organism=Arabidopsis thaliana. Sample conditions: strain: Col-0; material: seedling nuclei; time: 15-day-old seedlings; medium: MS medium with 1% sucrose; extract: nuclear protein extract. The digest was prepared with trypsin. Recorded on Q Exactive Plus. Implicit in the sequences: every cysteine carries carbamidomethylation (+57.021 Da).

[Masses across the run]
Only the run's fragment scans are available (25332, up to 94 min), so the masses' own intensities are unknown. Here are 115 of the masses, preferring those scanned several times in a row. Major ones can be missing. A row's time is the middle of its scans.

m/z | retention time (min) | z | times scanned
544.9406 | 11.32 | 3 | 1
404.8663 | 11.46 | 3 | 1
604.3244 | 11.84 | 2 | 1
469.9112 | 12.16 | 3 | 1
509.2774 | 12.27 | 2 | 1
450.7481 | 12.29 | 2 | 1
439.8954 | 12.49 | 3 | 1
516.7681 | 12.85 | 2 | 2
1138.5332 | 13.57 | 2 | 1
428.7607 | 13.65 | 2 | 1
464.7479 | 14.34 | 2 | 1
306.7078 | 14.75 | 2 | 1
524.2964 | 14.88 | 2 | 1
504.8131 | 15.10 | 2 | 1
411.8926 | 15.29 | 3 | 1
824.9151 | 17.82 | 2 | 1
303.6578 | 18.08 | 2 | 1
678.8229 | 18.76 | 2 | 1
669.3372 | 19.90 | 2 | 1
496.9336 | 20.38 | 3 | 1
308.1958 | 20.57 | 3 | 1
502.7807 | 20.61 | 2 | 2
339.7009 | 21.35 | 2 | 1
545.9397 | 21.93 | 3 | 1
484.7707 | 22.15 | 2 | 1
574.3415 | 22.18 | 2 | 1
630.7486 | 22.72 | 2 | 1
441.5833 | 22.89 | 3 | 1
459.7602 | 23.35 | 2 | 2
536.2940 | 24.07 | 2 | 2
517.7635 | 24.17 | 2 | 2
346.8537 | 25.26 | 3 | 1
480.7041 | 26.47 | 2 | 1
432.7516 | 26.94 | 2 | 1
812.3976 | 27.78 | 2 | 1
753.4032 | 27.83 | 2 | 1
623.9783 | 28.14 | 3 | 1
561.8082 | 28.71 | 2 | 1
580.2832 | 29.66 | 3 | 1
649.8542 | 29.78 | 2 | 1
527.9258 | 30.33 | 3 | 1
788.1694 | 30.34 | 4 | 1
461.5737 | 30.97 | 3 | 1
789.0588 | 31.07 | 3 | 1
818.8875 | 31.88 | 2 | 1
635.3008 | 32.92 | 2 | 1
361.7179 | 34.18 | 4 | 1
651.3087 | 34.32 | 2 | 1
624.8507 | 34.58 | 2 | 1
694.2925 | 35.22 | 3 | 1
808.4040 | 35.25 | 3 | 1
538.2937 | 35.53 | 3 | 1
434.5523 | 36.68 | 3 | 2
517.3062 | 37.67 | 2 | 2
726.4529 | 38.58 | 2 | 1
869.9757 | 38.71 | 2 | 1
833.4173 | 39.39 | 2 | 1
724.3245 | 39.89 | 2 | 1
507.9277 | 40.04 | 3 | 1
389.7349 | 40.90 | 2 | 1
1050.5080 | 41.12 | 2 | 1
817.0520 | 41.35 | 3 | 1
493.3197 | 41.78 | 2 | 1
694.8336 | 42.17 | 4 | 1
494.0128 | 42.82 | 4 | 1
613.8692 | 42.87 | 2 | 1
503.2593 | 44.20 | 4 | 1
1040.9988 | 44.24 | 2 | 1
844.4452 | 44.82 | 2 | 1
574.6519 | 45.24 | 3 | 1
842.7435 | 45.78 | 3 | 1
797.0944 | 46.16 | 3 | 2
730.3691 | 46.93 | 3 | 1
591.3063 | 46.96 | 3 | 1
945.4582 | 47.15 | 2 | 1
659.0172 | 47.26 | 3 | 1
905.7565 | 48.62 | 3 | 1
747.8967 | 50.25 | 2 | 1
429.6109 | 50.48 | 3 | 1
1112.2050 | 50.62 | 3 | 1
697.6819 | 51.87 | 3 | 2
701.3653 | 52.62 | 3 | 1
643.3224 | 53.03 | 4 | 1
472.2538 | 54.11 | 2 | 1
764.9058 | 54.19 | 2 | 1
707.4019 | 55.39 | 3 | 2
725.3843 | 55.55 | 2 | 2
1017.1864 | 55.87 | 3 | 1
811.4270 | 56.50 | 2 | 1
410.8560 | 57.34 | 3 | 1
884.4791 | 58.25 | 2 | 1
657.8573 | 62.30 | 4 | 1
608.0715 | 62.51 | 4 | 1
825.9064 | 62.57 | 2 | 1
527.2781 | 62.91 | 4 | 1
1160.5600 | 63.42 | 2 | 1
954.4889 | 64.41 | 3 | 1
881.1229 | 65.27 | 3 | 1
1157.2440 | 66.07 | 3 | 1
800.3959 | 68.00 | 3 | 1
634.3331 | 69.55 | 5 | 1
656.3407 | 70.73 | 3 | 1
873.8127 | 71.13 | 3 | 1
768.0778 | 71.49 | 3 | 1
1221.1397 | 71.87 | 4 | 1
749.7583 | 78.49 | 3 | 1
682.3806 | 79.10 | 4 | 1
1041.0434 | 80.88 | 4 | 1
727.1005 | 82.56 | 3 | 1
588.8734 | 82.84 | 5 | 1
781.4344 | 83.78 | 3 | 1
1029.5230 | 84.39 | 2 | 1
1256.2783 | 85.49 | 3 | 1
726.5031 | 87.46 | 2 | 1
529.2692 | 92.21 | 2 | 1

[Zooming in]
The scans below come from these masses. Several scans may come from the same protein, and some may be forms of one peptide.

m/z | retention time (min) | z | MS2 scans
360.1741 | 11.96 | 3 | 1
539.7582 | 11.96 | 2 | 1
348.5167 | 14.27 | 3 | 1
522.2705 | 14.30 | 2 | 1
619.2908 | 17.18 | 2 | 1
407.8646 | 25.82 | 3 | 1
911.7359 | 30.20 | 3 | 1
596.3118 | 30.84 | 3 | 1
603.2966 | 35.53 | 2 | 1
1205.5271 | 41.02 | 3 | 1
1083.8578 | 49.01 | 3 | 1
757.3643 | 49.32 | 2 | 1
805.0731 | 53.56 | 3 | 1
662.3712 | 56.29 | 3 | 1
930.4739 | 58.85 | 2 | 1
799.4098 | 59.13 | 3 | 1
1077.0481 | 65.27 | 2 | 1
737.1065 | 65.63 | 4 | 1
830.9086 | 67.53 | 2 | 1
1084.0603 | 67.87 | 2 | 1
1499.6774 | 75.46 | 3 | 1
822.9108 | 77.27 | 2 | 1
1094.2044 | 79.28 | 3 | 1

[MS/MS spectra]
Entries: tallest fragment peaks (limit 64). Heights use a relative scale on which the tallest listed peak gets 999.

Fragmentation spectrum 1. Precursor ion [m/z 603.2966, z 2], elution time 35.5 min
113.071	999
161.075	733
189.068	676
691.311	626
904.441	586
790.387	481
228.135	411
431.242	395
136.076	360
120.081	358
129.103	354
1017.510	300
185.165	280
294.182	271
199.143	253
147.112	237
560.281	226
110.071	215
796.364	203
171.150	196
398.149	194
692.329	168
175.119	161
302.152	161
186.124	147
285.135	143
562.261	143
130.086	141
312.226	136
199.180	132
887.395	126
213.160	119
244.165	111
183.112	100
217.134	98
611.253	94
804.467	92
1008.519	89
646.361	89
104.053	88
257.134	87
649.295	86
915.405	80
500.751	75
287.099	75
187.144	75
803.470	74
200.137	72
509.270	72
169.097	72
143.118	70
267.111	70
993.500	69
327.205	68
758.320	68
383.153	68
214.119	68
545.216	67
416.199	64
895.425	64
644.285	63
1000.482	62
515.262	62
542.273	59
Assignment: GMLNVMEHFK
ID confidence: 0.99
From: Myrosinase 2 (TGG2, Q9C5C2)
Marked peaks: 161.075 a2 | 189.068 b2 | 691.311 y5 | 904.441 y7 | 790.387 y6 | 228.135 internal LN | 431.242 y3 | 120.081 F immonium | 129.103 y1-H2O | 1017.510 y8 | 294.182 y2 | 147.112 y1 | 560.281 y4 | 110.071 H immonium | 398.149 internal MEH | 302.152 b3 | 186.124 internal NV-CO | 285.135 internal HF | 130.086 y1-NH3 | 887.395 y7-NH3 | 104.053 M immonium | 500.751 y8-NH3++ | 200.137 internal LN-CO | 509.270 y8++ | 758.320 b7-NH3 | 214.119 internal NV | 545.216 internal MEHF | 416.199 b4 | 1000.482 y8-NH3 | 515.262 b5 | 542.273 y4-H2O

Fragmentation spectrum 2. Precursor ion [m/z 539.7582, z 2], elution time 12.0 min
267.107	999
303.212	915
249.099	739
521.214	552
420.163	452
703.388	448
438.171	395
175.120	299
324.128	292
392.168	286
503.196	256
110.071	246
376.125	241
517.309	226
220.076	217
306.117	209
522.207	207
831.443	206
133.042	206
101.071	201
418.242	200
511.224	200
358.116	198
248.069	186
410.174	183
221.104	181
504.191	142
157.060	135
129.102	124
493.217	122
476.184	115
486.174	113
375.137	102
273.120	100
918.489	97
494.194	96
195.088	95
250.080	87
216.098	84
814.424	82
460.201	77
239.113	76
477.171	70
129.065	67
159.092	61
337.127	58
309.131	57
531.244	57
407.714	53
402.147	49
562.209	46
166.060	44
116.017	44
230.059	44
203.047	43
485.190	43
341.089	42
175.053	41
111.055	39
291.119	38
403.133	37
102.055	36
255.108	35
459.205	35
Assignment: CSQWVDKR
ID confidence: 0.99
From: Myrosinase 2 (TGG2, Q9C5C2)
Marked peaks: 303.212 y2 | 703.388 y5 | 175.120 y1 | 376.125 b3 | 517.309 y4 | 220.076 a2 | 831.443 y6 | 133.042 a1 | 101.071 Q immonium | 418.242 y3 | 358.116 b3-H2O | 248.069 b2 | 918.489 y7 | 814.424 y6-NH3 | 159.092 W immonium | 531.244 precursor-NH3++ | 407.714 y6-NH3++ | 562.209 b4 | 230.059 b2-H2O

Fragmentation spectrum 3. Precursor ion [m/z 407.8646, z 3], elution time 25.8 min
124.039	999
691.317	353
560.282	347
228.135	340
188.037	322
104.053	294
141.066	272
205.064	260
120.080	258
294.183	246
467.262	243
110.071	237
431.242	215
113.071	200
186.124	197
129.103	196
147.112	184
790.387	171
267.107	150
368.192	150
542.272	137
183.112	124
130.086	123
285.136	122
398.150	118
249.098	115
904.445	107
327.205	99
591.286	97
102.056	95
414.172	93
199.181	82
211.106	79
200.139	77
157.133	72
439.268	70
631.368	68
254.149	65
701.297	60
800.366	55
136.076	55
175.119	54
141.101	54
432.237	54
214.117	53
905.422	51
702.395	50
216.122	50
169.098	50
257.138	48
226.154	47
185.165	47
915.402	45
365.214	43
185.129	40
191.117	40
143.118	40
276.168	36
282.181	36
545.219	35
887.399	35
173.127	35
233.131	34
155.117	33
Against scan 1, this peptide measures about 15.99 Da heavier. Recurring here: that scan's y1, y2, y3, y4, y5, y6 and y7. Shifted by that mass: that scan's b2 to 205.064.
Assignment: GM(ox)LNVMEHFK
ID confidence: 0.99
From: Myrosinase 2 (TGG2, Q9C5C2)
Marked peaks: 691.317 y5 | 560.282 y4 | 104.053 M immonium | 141.066 b2-CH4SO | 205.064 b2 | 120.080 F immonium | 294.183 y2 | 467.262 b5-CH4SO | 110.071 H immonium | 431.242 y3 | 129.103 y1-H2O | 147.112 y1 | 790.387 y6 | 368.192 b4-CH4SO | 542.272 y4-H2O | 130.086 y1-NH3 | 398.150 internal MEH | 904.445 y7 | 327.205 internal LNV | 102.056 E immonium | 254.149 b3-CH4SO | 216.122 y3++ | 276.168 y2-H2O | 545.219 internal MEHF | 887.399 y7-NH3

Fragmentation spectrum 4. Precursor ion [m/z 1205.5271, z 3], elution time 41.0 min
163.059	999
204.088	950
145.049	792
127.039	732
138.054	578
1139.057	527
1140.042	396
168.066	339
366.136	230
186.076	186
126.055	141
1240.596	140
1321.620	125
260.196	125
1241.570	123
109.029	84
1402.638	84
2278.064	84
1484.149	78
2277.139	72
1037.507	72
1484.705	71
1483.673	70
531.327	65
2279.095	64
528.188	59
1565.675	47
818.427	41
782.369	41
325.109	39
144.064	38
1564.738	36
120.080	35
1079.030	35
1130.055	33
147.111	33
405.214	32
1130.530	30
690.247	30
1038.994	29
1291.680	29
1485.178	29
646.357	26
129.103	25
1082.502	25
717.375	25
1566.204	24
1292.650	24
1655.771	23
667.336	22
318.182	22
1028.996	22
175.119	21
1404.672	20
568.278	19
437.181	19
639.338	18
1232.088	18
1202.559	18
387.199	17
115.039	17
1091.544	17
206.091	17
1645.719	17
Assignment: FGLSYVDFNN(HexNAc2Hex7)VTADRDLK
ID confidence: 0.90
From: Myrosinase 2 (TGG2, Q9C5C2)
Marked peaks: 204.088 HexNAc | 138.054 HexNAc fragment | 1139.057 Y1++ | 168.066 HexNAc-2H2O | 366.136 HexHexNAc | 186.076 HexNAc-H2O | 1240.596 Y2++ | 1321.620 Y3++ | 260.196 y2 | 1402.638 Y4++ | 2277.139 Y1 | 1037.507 Y0++ | 1483.673 Y5++ | 531.327 y4 | 528.188 Hex2HexNAc | 818.427 y7 | 782.369 b7 | 144.064 HexNAc fragment | 120.080 F immonium | 147.111 y1 | 405.214 b4 | 646.357 y5 | 129.103 y1-H2O | 717.375 y6 | 1292.650 y11 | 667.336 b6 | 318.182 b3 | 568.278 b5 | 387.199 b4-H2O

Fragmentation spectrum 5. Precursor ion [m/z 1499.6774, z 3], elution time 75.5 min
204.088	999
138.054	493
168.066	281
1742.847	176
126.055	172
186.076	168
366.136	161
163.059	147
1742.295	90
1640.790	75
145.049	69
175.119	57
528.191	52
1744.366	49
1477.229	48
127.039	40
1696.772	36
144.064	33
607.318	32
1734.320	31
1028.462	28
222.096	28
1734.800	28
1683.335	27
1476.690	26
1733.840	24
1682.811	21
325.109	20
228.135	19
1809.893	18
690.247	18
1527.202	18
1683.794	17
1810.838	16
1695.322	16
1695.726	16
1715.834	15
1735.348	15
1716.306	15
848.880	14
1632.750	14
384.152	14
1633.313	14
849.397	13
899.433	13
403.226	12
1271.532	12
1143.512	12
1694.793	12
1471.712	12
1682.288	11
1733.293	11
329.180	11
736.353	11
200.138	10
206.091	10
Assignment: unidentified

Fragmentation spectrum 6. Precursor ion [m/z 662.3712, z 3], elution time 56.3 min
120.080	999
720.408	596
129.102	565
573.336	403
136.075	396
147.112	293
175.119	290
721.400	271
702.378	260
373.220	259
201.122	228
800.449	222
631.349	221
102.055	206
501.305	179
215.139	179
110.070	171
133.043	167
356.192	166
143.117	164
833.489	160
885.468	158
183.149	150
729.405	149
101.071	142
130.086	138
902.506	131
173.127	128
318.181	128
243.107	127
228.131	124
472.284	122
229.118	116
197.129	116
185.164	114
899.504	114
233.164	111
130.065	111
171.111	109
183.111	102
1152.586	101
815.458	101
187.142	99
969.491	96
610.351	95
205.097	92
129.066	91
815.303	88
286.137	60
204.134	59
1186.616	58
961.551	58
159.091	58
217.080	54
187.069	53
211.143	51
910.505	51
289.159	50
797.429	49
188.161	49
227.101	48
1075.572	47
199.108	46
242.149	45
Assignment: VKHW(diox)ITINQLFTVPTR
ID confidence: 0.80
From: Myrosinase 2 (TGG2, Q9C5C2), if the peptide is right
Marked peaks: 120.080 F immonium | 720.408 y6 | 573.336 y5 | 175.119 y1 | 373.220 y3 | 110.070 H immonium | 356.192 y3-NH3 | 833.489 y7 | 101.071 Q immonium | 228.131 y4-NH3++ | 472.284 y4 | 961.551 y8 | 159.091 W immonium | 211.143 b2-NH3 | 910.505 b7 | 797.429 b6 | 1075.572 y9

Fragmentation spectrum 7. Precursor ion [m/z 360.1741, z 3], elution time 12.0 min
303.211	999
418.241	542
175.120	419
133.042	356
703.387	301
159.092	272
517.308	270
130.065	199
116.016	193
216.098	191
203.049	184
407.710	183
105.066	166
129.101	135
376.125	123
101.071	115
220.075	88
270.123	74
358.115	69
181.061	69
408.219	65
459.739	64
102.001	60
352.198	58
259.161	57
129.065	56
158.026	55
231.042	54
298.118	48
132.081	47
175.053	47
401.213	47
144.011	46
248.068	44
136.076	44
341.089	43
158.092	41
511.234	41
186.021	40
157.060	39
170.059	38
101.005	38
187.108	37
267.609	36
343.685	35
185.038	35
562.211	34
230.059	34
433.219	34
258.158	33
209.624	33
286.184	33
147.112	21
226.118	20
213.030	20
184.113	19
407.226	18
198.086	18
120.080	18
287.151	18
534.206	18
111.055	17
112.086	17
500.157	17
Same neutral mass as scan 2, at another charge and at about the same time. The peaks in common include scan 2's b2, b3, b4, y1, y2, y3, y4 and y5.
Assignment: CSQWVDKR
ID confidence: 0.99
From: Myrosinase 2 (TGG2, Q9C5C2)
Marked peaks: 303.211 y2 | 418.241 y3 | 175.120 y1 | 133.042 a1 | 703.387 y5 | 159.092 W immonium | 517.308 y4 | 216.098 internal SQ | 407.710 y6-NH3++ | 376.125 b3 | 101.071 Q immonium | 220.075 a2 | 358.115 b3-H2O | 459.739 y7++ | 352.198 y5++ | 259.161 y4++ | 401.213 y3-NH3 | 248.068 b2 | 158.092 y1-NH3 | 343.685 y5-NH3++ | 562.211 b4 | 230.059 b2-H2O | 209.624 y3++ | 286.184 y2-NH3 | 407.226 y6-H2O++ | 198.086 internal SQ-H2O | 112.086 R-NH3 immonium

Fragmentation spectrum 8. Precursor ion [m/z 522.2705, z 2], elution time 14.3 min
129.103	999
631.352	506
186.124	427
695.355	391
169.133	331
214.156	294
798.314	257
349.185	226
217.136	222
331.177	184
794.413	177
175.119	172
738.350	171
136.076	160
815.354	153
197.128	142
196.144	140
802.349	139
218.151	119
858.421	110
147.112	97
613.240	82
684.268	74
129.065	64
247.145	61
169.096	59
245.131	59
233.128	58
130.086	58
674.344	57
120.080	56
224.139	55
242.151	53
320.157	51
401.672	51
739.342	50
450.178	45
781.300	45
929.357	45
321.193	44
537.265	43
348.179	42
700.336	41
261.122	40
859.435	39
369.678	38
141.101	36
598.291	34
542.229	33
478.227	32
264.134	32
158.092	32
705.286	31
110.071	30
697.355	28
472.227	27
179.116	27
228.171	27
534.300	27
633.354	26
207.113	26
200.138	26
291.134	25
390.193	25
Assignment: GKYPYIM(ox)R
ID confidence: 0.99
From: Myrosinase 2 (TGG2, Q9C5C2)
Marked peaks: 186.124 b2 | 695.355 y5 | 349.185 b3 | 331.177 b3-H2O | 175.119 y1 | 136.076 Y immonium | 858.421 y6 | 169.096 b2-NH3 | 321.193 a3 | 348.179 y5++ | 598.291 y4 | 158.092 y1-NH3

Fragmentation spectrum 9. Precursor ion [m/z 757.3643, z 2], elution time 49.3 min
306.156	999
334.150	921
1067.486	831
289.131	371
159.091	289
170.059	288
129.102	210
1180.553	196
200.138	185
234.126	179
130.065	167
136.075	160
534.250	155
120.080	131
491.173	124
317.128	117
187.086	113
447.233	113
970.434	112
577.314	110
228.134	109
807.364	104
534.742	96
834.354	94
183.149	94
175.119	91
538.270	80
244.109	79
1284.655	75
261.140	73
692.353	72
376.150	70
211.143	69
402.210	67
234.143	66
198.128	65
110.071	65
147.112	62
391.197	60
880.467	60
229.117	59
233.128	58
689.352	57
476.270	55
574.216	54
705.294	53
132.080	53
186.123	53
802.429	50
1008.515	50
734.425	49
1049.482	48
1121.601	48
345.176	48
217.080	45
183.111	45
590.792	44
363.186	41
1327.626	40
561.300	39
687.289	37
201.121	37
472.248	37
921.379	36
Assignment: WFLPYDDTLESK
ID confidence: 0.99
From: Myrosinase 2 (TGG2, Q9C5C2)
Marked peaks: 306.156 a2 | 334.150 b2 | 1067.486 y9 | 159.091 W immonium | 129.102 y1-H2O | 1180.553 y10 | 136.075 Y immonium | 534.250 y9++ | 120.080 F immonium | 491.173 internal PYDD | 447.233 b3 | 970.434 y8 | 577.314 y5 | 807.364 y7 | 183.149 internal LP-CO | 692.353 y6 | 376.150 internal PYD | 211.143 internal LP | 234.143 y2 | 147.112 y1 | 689.352 b5-H2O | 476.270 y4 | 1049.482 y9-H2O | 345.176 y3-H2O | 217.080 internal DT | 590.792 y10++ | 363.186 y3 | 1327.626 y11

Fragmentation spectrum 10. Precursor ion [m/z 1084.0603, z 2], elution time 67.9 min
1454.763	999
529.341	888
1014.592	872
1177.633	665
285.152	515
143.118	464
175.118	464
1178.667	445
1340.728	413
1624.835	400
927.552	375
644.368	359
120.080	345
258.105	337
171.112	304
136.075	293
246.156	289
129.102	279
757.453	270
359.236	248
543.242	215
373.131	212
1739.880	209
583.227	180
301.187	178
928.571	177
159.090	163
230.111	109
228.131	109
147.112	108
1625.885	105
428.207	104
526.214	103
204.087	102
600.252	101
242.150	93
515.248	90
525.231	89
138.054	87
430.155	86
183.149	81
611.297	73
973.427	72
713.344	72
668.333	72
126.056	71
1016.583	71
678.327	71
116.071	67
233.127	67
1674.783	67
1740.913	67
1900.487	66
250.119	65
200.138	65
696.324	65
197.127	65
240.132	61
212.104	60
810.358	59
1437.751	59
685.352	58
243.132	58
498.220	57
Assignment: GINE(me)DGINYYSGLIDGLIAR
ID confidence: 0.90
From: Myrosinase 2 (TGG2, Q9C5C2)
Marked peaks: 1454.763 y13 | 529.341 y5 | 1014.592 y10 | 1177.633 y11 | 285.152 b3 | 143.118 a2 | 175.118 y1 | 1340.728 y12 | 1624.835 y15 | 927.552 y9 | 644.368 y6 | 258.105 internal NE(me) | 171.112 b2 | 136.075 Y immonium | 246.156 y2 | 757.453 y7 | 359.236 y3 | 543.242 b5 | 373.131 internal NE(me)D | 1739.880 y16 | 583.227 b6-NH3 | 230.111 internal NE(me)-CO | 228.131 internal IN | 428.207 b4 | 526.214 b5-NH3 | 600.252 b6 | 525.231 b5-H2O | 430.155 internal NE(me)DG | 973.427 b9-NH3 | 713.344 b7 | 200.138 internal IN-CO | 696.324 b7-NH3 | 810.358 b8-NH3 | 1437.751 y13-NH3

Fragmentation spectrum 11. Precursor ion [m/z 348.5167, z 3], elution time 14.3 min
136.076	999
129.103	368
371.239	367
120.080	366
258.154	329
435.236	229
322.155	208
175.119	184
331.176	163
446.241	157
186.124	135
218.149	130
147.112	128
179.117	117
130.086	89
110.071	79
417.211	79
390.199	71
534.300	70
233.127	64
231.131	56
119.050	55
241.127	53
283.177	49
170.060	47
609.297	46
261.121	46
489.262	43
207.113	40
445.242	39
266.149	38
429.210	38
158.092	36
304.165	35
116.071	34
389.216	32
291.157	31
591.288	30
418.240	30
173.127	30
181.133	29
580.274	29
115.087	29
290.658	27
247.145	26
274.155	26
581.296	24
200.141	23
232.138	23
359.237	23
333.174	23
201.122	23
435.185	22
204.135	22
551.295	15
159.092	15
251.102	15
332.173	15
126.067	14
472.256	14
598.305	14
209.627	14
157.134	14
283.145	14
Same neutral mass as scan 8, in a different charge state and at about the same time. The peaks in common include scan 8's b2, y1 and y4.
Assignment: GKYPYIM(ox)R
ID confidence: 0.98
From: Myrosinase 2 (TGG2, Q9C5C2)
Marked peaks: 136.076 Y immonium | 371.239 y3-CH4SO | 258.154 y2-CH4SO | 435.236 y3 | 322.155 y2 | 175.119 y1 | 331.176 b3-H2O | 446.241 b4 | 186.124 b2 | 534.300 y4-CH4SO | 429.210 b4-NH3 | 158.092 y1-NH3 | 389.216 internal KYP | 591.288 b5-H2O | 598.305 y4

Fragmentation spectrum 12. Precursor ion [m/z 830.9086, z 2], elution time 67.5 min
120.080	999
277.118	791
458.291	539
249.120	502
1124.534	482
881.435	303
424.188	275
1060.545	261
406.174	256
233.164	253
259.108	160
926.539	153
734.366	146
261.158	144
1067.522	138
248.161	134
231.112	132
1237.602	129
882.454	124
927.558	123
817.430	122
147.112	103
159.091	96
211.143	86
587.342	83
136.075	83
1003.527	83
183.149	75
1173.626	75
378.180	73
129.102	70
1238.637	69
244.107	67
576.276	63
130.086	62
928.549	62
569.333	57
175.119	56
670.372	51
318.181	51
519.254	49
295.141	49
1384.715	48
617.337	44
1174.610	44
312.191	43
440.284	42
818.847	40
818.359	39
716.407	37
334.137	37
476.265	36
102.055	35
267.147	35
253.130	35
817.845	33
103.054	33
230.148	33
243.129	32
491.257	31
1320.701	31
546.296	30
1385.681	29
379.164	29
Assignment: EFFLGWFM(ox)EPLTK
ID confidence: 0.99
From: Myrosinase 2 (TGG2, Q9C5C2) (or a close relative)
Marked peaks: 120.080 F immonium | 277.118 b2 | 458.291 y4 | 249.120 a2 | 1124.534 y9 | 881.435 y7 | 424.188 b3 | 1060.545 y9-CH4SO | 406.174 b3-H2O | 233.164 internal FL-CO | 259.108 b2-H2O | 734.366 y6 | 261.158 internal FL | 1067.522 y8 | 248.161 y2 | 147.112 y1 | 159.091 W immonium | 211.143 internal PL | 587.342 y5 | 1003.527 y8-CH4SO | 183.149 internal PL-CO | 1173.626 y10-CH4SO | 129.102 y1-H2O | 244.107 internal GW | 576.276 b5-H2O | 130.086 y1-NH3 | 569.333 y5-H2O | 670.372 y6-CH4SO | 318.181 internal FLG | 519.254 b4-H2O | 1384.715 y11 | 312.191 internal PLT | 440.284 y4-H2O | 102.055 a1 | 230.148 y2-H2O | 1320.701 y11-CH4SO
Probable second peptide in the scan: GGM(ox)VHPHTSVEDLEELSTLLQVPLVAGTVNR (4+), giving 175.119 y1 | 546.296 y5 | 617.337 y6 | 716.407 y7 | 926.539 y9

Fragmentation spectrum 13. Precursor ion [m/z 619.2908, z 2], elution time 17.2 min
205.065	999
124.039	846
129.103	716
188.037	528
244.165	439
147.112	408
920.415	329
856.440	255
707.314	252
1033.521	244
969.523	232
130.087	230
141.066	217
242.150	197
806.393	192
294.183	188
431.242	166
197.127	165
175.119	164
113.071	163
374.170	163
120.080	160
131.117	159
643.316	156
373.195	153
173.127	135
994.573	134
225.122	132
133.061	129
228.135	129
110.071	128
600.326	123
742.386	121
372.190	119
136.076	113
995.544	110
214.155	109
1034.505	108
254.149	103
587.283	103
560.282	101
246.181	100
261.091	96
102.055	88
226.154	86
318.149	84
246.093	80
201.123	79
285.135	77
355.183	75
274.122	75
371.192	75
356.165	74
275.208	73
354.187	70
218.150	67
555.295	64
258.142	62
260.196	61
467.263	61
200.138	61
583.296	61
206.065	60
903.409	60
Against scan 3, this peptide measures about 16.00 Da heavier. Shared peaks include scan 3's b2, y1, y2, y3 and y4. Moved by the same mass: scan 3's y5 to 707.314, y6 to 806.393.
Assignment: GM(ox)LNVM(ox)EHFK
ID confidence: 0.99
From: Myrosinase 2 (TGG2, Q9C5C2)
Marked peaks: 205.065 b2 | 129.103 y1-H2O | 147.112 y1 | 920.415 y7 | 707.314 y5 | 1033.521 y8 | 969.523 y8-CH4SO | 130.087 y1-NH3 | 141.066 b2-CH4SO | 806.393 y6 | 294.183 y2 | 431.242 y3 | 120.080 F immonium | 110.071 H immonium | 742.386 y6-CH4SO | 254.149 b3-CH4SO | 560.282 y4 | 102.055 E immonium | 318.149 b3 | 467.263 b5-CH4SO | 206.065 b2 isotope | 903.409 y7-NH3

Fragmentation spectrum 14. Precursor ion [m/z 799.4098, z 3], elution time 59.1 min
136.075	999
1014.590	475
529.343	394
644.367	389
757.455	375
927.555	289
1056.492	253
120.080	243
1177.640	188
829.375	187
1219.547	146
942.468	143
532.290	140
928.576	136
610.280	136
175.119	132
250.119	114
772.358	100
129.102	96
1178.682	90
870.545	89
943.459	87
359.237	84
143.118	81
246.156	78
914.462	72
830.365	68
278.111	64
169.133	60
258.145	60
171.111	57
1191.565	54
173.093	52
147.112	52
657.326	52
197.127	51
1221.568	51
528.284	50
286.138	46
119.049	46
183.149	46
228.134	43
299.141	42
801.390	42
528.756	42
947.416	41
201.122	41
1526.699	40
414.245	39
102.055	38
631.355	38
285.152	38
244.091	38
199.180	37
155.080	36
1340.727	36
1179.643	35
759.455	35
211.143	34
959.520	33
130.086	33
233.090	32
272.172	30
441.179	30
Against scan 10, this peptide measures about 229.10 Da heavier. The peaks in common include scan 10's y3, y5, y6, y7, y9, y10, y11 and y12. Shifted by that mass: that scan's b5 to 772.358 (b7 here).
Assignment: SRGINEDGINYYSGLIDGLIAR
ID confidence: 0.99
From: Myrosinase 2 (TGG2, Q9C5C2)
Marked peaks: 136.075 Y immonium | 1014.590 y10 | 529.343 y5 | 644.367 y6 | 757.455 y7 | 927.555 y9 | 1056.492 b10 | 1177.640 y11 | 829.375 b8 | 1219.547 b11 | 942.468 b9 | 610.280 b11++ | 175.119 y1 | 250.119 internal NY-CO | 772.358 b7 | 870.545 y8 | 359.237 y3 | 143.118 internal GI-CO | 246.156 y2 | 914.462 a9 | 278.111 internal NY | 258.145 internal SGL | 171.111 internal GI | 1191.565 a11 | 657.326 b6 | 528.284 b5 | 286.138 internal DGI | 228.134 internal IN | 528.756 b10++ | 1526.699 b14 | 414.245 b4 | 102.055 E immonium | 285.152 internal GIN | 244.091 internal NE | 1340.727 y12 | 441.179 internal NYY

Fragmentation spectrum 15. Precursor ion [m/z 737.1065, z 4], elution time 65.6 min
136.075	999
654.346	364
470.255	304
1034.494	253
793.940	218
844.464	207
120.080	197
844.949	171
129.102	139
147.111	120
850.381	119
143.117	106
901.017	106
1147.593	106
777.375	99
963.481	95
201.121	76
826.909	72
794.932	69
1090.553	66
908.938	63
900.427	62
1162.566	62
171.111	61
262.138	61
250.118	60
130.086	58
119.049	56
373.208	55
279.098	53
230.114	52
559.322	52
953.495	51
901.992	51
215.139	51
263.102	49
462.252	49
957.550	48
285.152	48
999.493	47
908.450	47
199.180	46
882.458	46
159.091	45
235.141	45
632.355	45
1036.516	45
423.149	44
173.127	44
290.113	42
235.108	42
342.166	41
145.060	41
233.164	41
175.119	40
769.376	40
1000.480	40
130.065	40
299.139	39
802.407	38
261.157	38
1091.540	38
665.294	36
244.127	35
Assignment: GSYDFLGLNYYVTQYAHALDPSPPEK
ID confidence: 0.99
From: Myrosinase 2 (TGG2, Q9C5C2)
Marked peaks: 136.075 Y immonium | 654.346 y6 | 470.255 y4 | 120.080 F immonium | 129.102 y1-H2O | 147.111 y1 | 777.375 y14++ | 963.481 y25+++ | 201.121 internal VT | 826.909 y15++ | 1090.553 y10 | 130.086 y1-NH3 | 373.208 y3 | 279.098 internal YD | 230.114 internal TQ | 953.495 y9 | 263.102 internal DF | 908.450 y16++ | 882.458 y8 | 423.149 b4 | 173.127 internal VT-CO | 290.113 b3-H2O | 235.108 internal YA | 145.060 b2 | 233.164 internal FL-CO | 769.376 y7 | 261.157 internal FL | 665.294 b6-H2O

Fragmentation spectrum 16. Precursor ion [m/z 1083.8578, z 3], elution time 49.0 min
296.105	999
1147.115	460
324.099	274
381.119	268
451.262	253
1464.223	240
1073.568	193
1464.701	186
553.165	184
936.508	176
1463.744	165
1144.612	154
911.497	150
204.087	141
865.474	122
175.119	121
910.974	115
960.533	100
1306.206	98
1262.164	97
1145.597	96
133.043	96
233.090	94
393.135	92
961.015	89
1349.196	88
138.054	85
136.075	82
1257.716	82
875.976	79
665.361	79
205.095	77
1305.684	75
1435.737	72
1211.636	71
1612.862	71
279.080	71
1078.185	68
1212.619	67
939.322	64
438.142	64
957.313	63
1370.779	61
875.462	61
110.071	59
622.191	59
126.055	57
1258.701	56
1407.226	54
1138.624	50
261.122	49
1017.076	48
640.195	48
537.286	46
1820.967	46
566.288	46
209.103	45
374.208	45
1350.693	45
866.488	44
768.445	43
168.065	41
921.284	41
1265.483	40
Assignment: CYGGDSSTEPYIVAHNQLLAHATVVDLYR
ID confidence: 0.99
From: Myrosinase 2 (TGG2, Q9C5C2)
Marked peaks: 296.105 a2 | 1147.115 y20++ | 324.099 b2 | 381.119 b3 | 451.262 y3 | 1073.568 y9 | 553.165 b5 | 936.508 y8 | 1463.744 y27++ | 1144.612 y10 | 865.474 y7 | 175.119 y1 | 910.974 y16++ | 960.533 y17++ | 1262.164 y22++ | 133.043 a1 | 393.135 internal YGGD | 1349.196 y24++ | 136.075 Y immonium | 1257.716 y11 | 665.361 y5 | 1305.684 y23++ | 1211.636 y21++ | 1612.862 y14 | 1078.185 precursor-NH3+++ | 939.322 b9-H2O | 438.142 b4 | 957.313 b9 | 1370.779 y12 | 875.462 y15++ | 110.071 H immonium | 622.191 b6-H2O | 1138.624 y20-NH3++ | 261.122 internal PY | 1017.076 y18++ | 640.195 b6 | 537.286 y9++ | 1820.967 y16 | 566.288 y4 | 209.103 internal AH | 374.208 y6-NH3++

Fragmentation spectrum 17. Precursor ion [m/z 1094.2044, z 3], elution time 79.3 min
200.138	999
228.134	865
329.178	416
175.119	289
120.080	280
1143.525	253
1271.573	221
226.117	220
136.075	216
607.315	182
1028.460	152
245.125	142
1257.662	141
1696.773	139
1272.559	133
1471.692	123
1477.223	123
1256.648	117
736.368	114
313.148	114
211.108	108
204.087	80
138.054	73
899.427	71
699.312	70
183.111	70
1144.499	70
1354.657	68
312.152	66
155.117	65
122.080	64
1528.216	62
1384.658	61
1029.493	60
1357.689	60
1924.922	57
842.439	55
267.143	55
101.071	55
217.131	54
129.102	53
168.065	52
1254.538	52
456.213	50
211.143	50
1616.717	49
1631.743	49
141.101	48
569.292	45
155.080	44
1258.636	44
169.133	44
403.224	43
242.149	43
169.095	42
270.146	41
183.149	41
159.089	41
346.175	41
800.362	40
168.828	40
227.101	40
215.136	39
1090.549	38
Assignment: NITPFVTLFHWDLPQSLQDEYEGFLDR
ID confidence: 0.99
From: Myrosinase 2 (TGG2, Q9C5C2)
Marked peaks: 200.138 a2 | 228.134 b2 | 329.178 b3 | 175.119 y1 | 120.080 F immonium | 1271.573 y10 | 226.117 internal PQ | 136.075 Y immonium | 607.315 y5 | 1028.460 y8 | 1696.773 y14 | 1471.692 y12 | 736.368 y6 | 313.148 internal PQS | 211.108 b2-NH3 | 899.427 y7 | 1354.657 y22++ | 312.152 b3-NH3 | 1384.658 y11 | 1924.922 y16 | 267.143 y4-NH3++ | 101.071 Q immonium | 1254.538 y10-NH3 | 211.143 internal LP | 403.224 y3 | 242.149 internal LQ | 183.149 internal LP-CO | 159.089 W immonium | 346.175 internal TPF | 800.362 y13++

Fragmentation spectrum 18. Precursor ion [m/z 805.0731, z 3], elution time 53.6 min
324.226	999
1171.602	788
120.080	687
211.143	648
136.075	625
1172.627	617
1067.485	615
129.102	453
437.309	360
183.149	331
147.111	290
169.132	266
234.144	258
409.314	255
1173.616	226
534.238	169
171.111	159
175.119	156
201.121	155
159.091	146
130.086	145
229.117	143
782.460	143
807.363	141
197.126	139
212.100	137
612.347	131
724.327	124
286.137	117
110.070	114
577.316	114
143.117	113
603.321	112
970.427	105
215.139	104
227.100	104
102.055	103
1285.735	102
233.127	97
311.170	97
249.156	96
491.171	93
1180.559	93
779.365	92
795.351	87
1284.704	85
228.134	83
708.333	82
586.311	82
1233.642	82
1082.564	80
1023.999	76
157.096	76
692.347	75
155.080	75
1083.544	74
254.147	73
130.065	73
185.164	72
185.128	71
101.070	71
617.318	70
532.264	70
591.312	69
Assignment: IGPVM(diox)ITRWFLPYDDTLESK
ID confidence: 0.50
Other possibilities: IGPVMITRW(diox)FLPYDDTLESK 0.35
Same sequence; the site is what is uncertain.
From: Myrosinase 2 (TGG2, Q9C5C2)
Marked peaks for the first candidate: 120.080 F immonium | 136.075 Y immonium | 1067.485 y9 | 129.102 y1-H2O | 147.111 y1 | 234.144 y2 | 534.238 y9++ | 171.111 b2 | 159.091 W immonium | 130.086 y1-NH3 | 807.363 y7 | 577.316 y5 | 143.117 a2 | 970.427 y8 | 102.055 E immonium | 491.171 internal PYDD | 1180.559 y10 | 1233.642 b10 | 1023.999 y16++ | 692.347 y6 | 254.147 internal GPV | 617.318 b10++

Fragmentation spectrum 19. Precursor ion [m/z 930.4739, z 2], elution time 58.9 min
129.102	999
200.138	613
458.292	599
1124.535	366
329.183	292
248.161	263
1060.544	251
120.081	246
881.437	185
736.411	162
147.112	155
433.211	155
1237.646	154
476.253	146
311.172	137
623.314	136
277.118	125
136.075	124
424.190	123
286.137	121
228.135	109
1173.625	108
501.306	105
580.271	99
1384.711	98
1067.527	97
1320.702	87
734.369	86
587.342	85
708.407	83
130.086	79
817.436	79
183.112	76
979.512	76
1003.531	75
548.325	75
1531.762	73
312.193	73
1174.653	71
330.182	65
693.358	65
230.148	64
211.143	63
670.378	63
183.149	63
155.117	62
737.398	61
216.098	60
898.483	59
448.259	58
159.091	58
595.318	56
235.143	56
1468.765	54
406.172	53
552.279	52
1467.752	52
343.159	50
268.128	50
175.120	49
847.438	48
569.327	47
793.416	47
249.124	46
Against scan 12, the neutral mass is about 199.13 Da heavier. Shared peaks include that scan's y2, y4, y5, y6, y7, y8, y9 and y11. Shifted by that mass: scan 12's b2 to 476.253 (b4 here), b3 to 623.314 (b5 here).
Assignment: AKEFFLGWFM(ox)EPLTK
ID confidence: 0.99
From: Myrosinase 2 (TGG2, Q9C5C2)
Marked peaks: 129.102 y1-H2O | 200.138 b2 | 458.292 y4 | 1124.535 y9 | 329.183 b3 | 248.161 y2 | 1060.544 y9-CH4SO | 120.081 F immonium | 881.437 y7 | 736.411 b6 | 147.112 y1 | 1237.646 y10 | 476.253 b4 | 311.172 b3-H2O | 623.314 b5 | 277.118 internal EF | 424.190 internal EFF | 1173.625 y10-CH4SO | 1384.711 y11 | 1067.527 y8 | 1320.702 y11-CH4SO | 734.369 y6 | 587.342 y5 | 708.407 a6 | 130.086 y1-NH3 | 183.112 b2-NH3 | 979.512 b8 | 1531.762 y12 | 312.193 internal PLT | 230.148 y2-H2O | 211.143 internal PL | 670.378 y6-CH4SO | 183.149 internal PL-CO | 159.091 W immonium | 552.279 internal KEFF | 569.327 y5-H2O | 793.416 b7 | 249.124 internal EF-CO

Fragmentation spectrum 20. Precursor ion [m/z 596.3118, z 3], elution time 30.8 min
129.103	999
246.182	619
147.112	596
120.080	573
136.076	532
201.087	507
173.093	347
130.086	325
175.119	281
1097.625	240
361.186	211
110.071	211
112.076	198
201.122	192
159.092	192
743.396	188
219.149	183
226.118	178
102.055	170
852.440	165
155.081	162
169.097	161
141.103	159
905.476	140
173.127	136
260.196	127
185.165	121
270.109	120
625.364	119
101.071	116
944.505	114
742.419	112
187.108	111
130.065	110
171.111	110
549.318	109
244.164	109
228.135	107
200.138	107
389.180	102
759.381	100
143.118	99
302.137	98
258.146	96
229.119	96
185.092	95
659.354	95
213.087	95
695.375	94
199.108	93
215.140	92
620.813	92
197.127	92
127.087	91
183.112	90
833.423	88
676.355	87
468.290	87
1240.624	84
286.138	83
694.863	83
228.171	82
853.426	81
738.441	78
Assignment: unidentified

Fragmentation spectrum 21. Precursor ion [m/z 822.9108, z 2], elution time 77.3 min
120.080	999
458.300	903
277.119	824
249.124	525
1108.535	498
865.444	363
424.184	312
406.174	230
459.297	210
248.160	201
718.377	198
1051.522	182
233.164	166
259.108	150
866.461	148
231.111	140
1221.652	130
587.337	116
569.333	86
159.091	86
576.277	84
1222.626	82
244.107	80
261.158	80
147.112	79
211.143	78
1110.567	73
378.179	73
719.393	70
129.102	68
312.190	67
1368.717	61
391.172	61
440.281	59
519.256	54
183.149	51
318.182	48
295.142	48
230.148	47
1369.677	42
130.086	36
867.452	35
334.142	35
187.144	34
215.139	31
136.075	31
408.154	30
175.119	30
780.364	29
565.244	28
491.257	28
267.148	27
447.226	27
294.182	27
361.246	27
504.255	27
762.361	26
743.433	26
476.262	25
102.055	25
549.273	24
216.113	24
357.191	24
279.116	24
Relative to scan 12, the neutral mass is about 16.00 Da lighter. Shared peaks include scan 12's b2, b3, y1, y2, y4 and y5. Shifted by that mass: that scan's y6 to 718.377, y7 to 865.444, y8 to 1051.522, y9 to 1108.535, y11 to 1368.717.
Assignment: EFFLGWFMEPLTK
ID confidence: 0.99
From: Myrosinase 2 (TGG2, Q9C5C2) (or a close relative)
Marked peaks: 120.080 F immonium | 458.300 y4 | 277.119 b2 | 249.124 a2 | 1108.535 y9 | 865.444 y7 | 424.184 b3 | 406.174 b3-H2O | 248.160 y2 | 718.377 y6 | 1051.522 y8 | 233.164 internal FL-CO | 259.108 b2-H2O | 1221.652 y10 | 587.337 y5 | 569.333 y5-H2O | 159.091 W immonium | 576.277 b5-H2O | 244.107 internal GW | 261.158 internal FL | 147.112 y1 | 211.143 internal PL | 129.102 y1-H2O | 312.190 internal PLT | 1368.717 y11 | 391.172 internal GWF | 440.281 y4-H2O | 519.256 b4-H2O | 183.149 internal PL-CO | 318.182 internal FLG | 295.142 internal FF | 230.148 y2-H2O | 130.086 y1-NH3 | 187.144 internal LT-CO | 215.139 internal LT | 408.154 internal FME | 780.364 b6 | 267.148 internal FF-CO | 294.182 internal PLT-H2O | 361.246 y3 | 504.255 internal FLGW | 762.361 b6-H2O | 102.055 a1 | 216.113 internal GW-CO | 357.191 internal LGW | 279.116 internal FM

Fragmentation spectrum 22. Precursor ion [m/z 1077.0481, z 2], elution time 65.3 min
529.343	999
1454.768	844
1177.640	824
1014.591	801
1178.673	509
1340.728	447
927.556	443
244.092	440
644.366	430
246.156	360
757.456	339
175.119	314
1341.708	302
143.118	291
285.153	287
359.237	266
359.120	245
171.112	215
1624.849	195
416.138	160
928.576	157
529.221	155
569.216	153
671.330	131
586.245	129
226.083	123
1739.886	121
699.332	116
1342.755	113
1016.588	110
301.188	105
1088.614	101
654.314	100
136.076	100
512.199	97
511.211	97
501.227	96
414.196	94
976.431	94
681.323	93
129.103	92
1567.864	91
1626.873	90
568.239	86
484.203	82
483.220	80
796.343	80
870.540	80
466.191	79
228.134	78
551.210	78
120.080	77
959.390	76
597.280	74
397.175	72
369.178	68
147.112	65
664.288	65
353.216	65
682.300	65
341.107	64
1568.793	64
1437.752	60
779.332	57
Against scan 10, the neutral mass is about 14.02 Da lighter. Recurring here: that scan's y7, y9, y10, y11, y12, y13, y15 and y16. Shifted by that mass: that scan's b5 to 529.221, b7 to 699.332.
Assignment: GINEDGINYYSGLIDGLIAR
ID confidence: 0.99
From: Myrosinase 2 (TGG2, Q9C5C2)
Marked peaks: 529.343 y5 | 1454.768 y13 | 1177.640 y11 | 1014.591 y10 | 1340.728 y12 | 927.556 y9 | 244.092 internal NE | 644.366 y6 | 246.156 y2 | 757.456 y7 | 175.119 y1 | 143.118 a2 | 285.153 b3 | 359.237 y3 | 359.120 internal NED | 171.112 b2 | 1624.849 y15 | 416.138 internal NEDG | 529.221 b5 | 569.216 b6-NH3 | 671.330 a7 | 586.245 b6 | 226.083 internal NE-H2O | 1739.886 y16 | 699.332 b7 | 136.076 Y immonium | 512.199 b5-NH3 | 511.211 b5-H2O | 501.227 a5 | 414.196 b4 | 976.431 b9 | 681.323 b7-H2O | 1567.864 y14 | 568.239 b6-H2O | 796.343 b8-NH3 | 870.540 y8 | 228.134 internal IN | 959.390 b9-NH3 | 397.175 b4-NH3 | 682.300 b7-NH3 | 341.107 internal NED-H2O | 1437.752 y13-NH3

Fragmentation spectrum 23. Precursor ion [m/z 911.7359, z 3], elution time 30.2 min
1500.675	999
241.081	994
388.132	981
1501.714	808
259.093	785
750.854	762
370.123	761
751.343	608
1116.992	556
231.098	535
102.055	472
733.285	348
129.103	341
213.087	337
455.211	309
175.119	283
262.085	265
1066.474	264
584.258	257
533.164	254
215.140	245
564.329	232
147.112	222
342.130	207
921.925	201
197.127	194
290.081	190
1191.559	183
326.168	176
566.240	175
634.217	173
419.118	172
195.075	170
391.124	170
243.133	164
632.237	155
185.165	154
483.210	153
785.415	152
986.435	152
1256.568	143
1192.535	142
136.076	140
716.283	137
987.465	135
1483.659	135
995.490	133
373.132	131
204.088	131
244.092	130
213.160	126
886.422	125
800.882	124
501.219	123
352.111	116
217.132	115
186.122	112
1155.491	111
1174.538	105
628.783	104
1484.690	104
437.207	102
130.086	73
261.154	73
Assignment: EEEITCEENVPFTCSQTDRFNK
ID confidence: 0.99
From: Myrosinase 2 (TGG2, Q9C5C2)
Marked peaks: 1500.675 y12 | 241.081 b2-H2O | 388.132 b3 | 259.093 b2 | 750.854 y12++ | 370.123 b3-H2O | 1116.992 y18++ | 231.098 a2 | 102.055 a1 | 129.103 y1-H2O | 262.085 internal TC | 1066.474 y17++ | 584.258 b5-H2O | 533.164 internal CEEN | 215.140 internal IT | 564.329 y4 | 147.112 y1 | 921.925 y15++ | 197.127 internal VP | 290.081 internal CE | 243.133 internal EI | 483.210 b4-H2O | 986.435 y16++ | 1256.568 y10 | 1483.659 y12-NH3 | 995.490 y8 | 373.132 internal EEN | 244.092 internal EN | 501.219 b4 | 628.783 y10++ | 130.086 y1-NH3 | 261.154 y2

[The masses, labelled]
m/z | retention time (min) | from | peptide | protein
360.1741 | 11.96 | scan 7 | CSQWVDKR | TGG2
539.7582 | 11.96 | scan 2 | CSQWVDKR | TGG2
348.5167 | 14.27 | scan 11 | GKYPYIM(ox)R | TGG2
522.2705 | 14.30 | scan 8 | GKYPYIM(ox)R | TGG2
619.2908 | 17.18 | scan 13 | GM(ox)LNVM(ox)EHFK | TGG2
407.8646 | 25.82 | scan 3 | GM(ox)LNVMEHFK | TGG2
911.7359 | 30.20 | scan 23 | EEEITCEENVPFTCSQTDRFNK | TGG2
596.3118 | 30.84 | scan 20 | unlabelled | -
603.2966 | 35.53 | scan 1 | GMLNVMEHFK | TGG2
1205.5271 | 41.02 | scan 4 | FGLSYVDFNN(HexNAc2Hex7)VTADRDLK | TGG2
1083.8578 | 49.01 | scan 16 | CYGGDSSTEPYIVAHNQLLAHATVVDLYR | TGG2
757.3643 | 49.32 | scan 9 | WFLPYDDTLESK | TGG2
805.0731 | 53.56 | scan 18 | IGPVM(diox)ITRWFLPYDDTLESK (site uncertain) | TGG2
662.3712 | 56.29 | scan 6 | VKHW(diox)ITINQLFTVPTR (uncertain) | TGG2, if the peptide is right
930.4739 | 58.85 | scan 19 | AKEFFLGWFM(ox)EPLTK | TGG2
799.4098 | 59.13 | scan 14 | SRGINEDGINYYSGLIDGLIAR | TGG2
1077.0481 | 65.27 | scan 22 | GINEDGINYYSGLIDGLIAR | TGG2
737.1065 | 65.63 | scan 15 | GSYDFLGLNYYVTQYAHALDPSPPEK | TGG2
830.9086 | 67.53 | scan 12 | EFFLGWFM(ox)EPLTK | TGG2 (or a close relative)
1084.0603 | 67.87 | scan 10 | GINE(me)DGINYYSGLIDGLIAR | TGG2
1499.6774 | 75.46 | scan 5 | unlabelled | -
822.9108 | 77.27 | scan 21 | EFFLGWFMEPLTK | TGG2 (or a close relative)
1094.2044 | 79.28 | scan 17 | NITPFVTLFHWDLPQSLQDEYEGFLDR | TGG2

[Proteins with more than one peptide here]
- Scans 1, 2, 3, 4, 7, 8, 9, 10, 11, 12, 13, 14, 15, 16, 17, 18, 19, 21, 22 and 23: 14 peptides of Myrosinase 2 (TGG2, Q9C5C2). These scans cover residues 31-52, 140-188, 236-272, 282-301, 307-329, 349-374, 409-418 and 495-512 of its 547 residues. 1 of the peptides could also come from a close relative. Scan 6 may belong here too.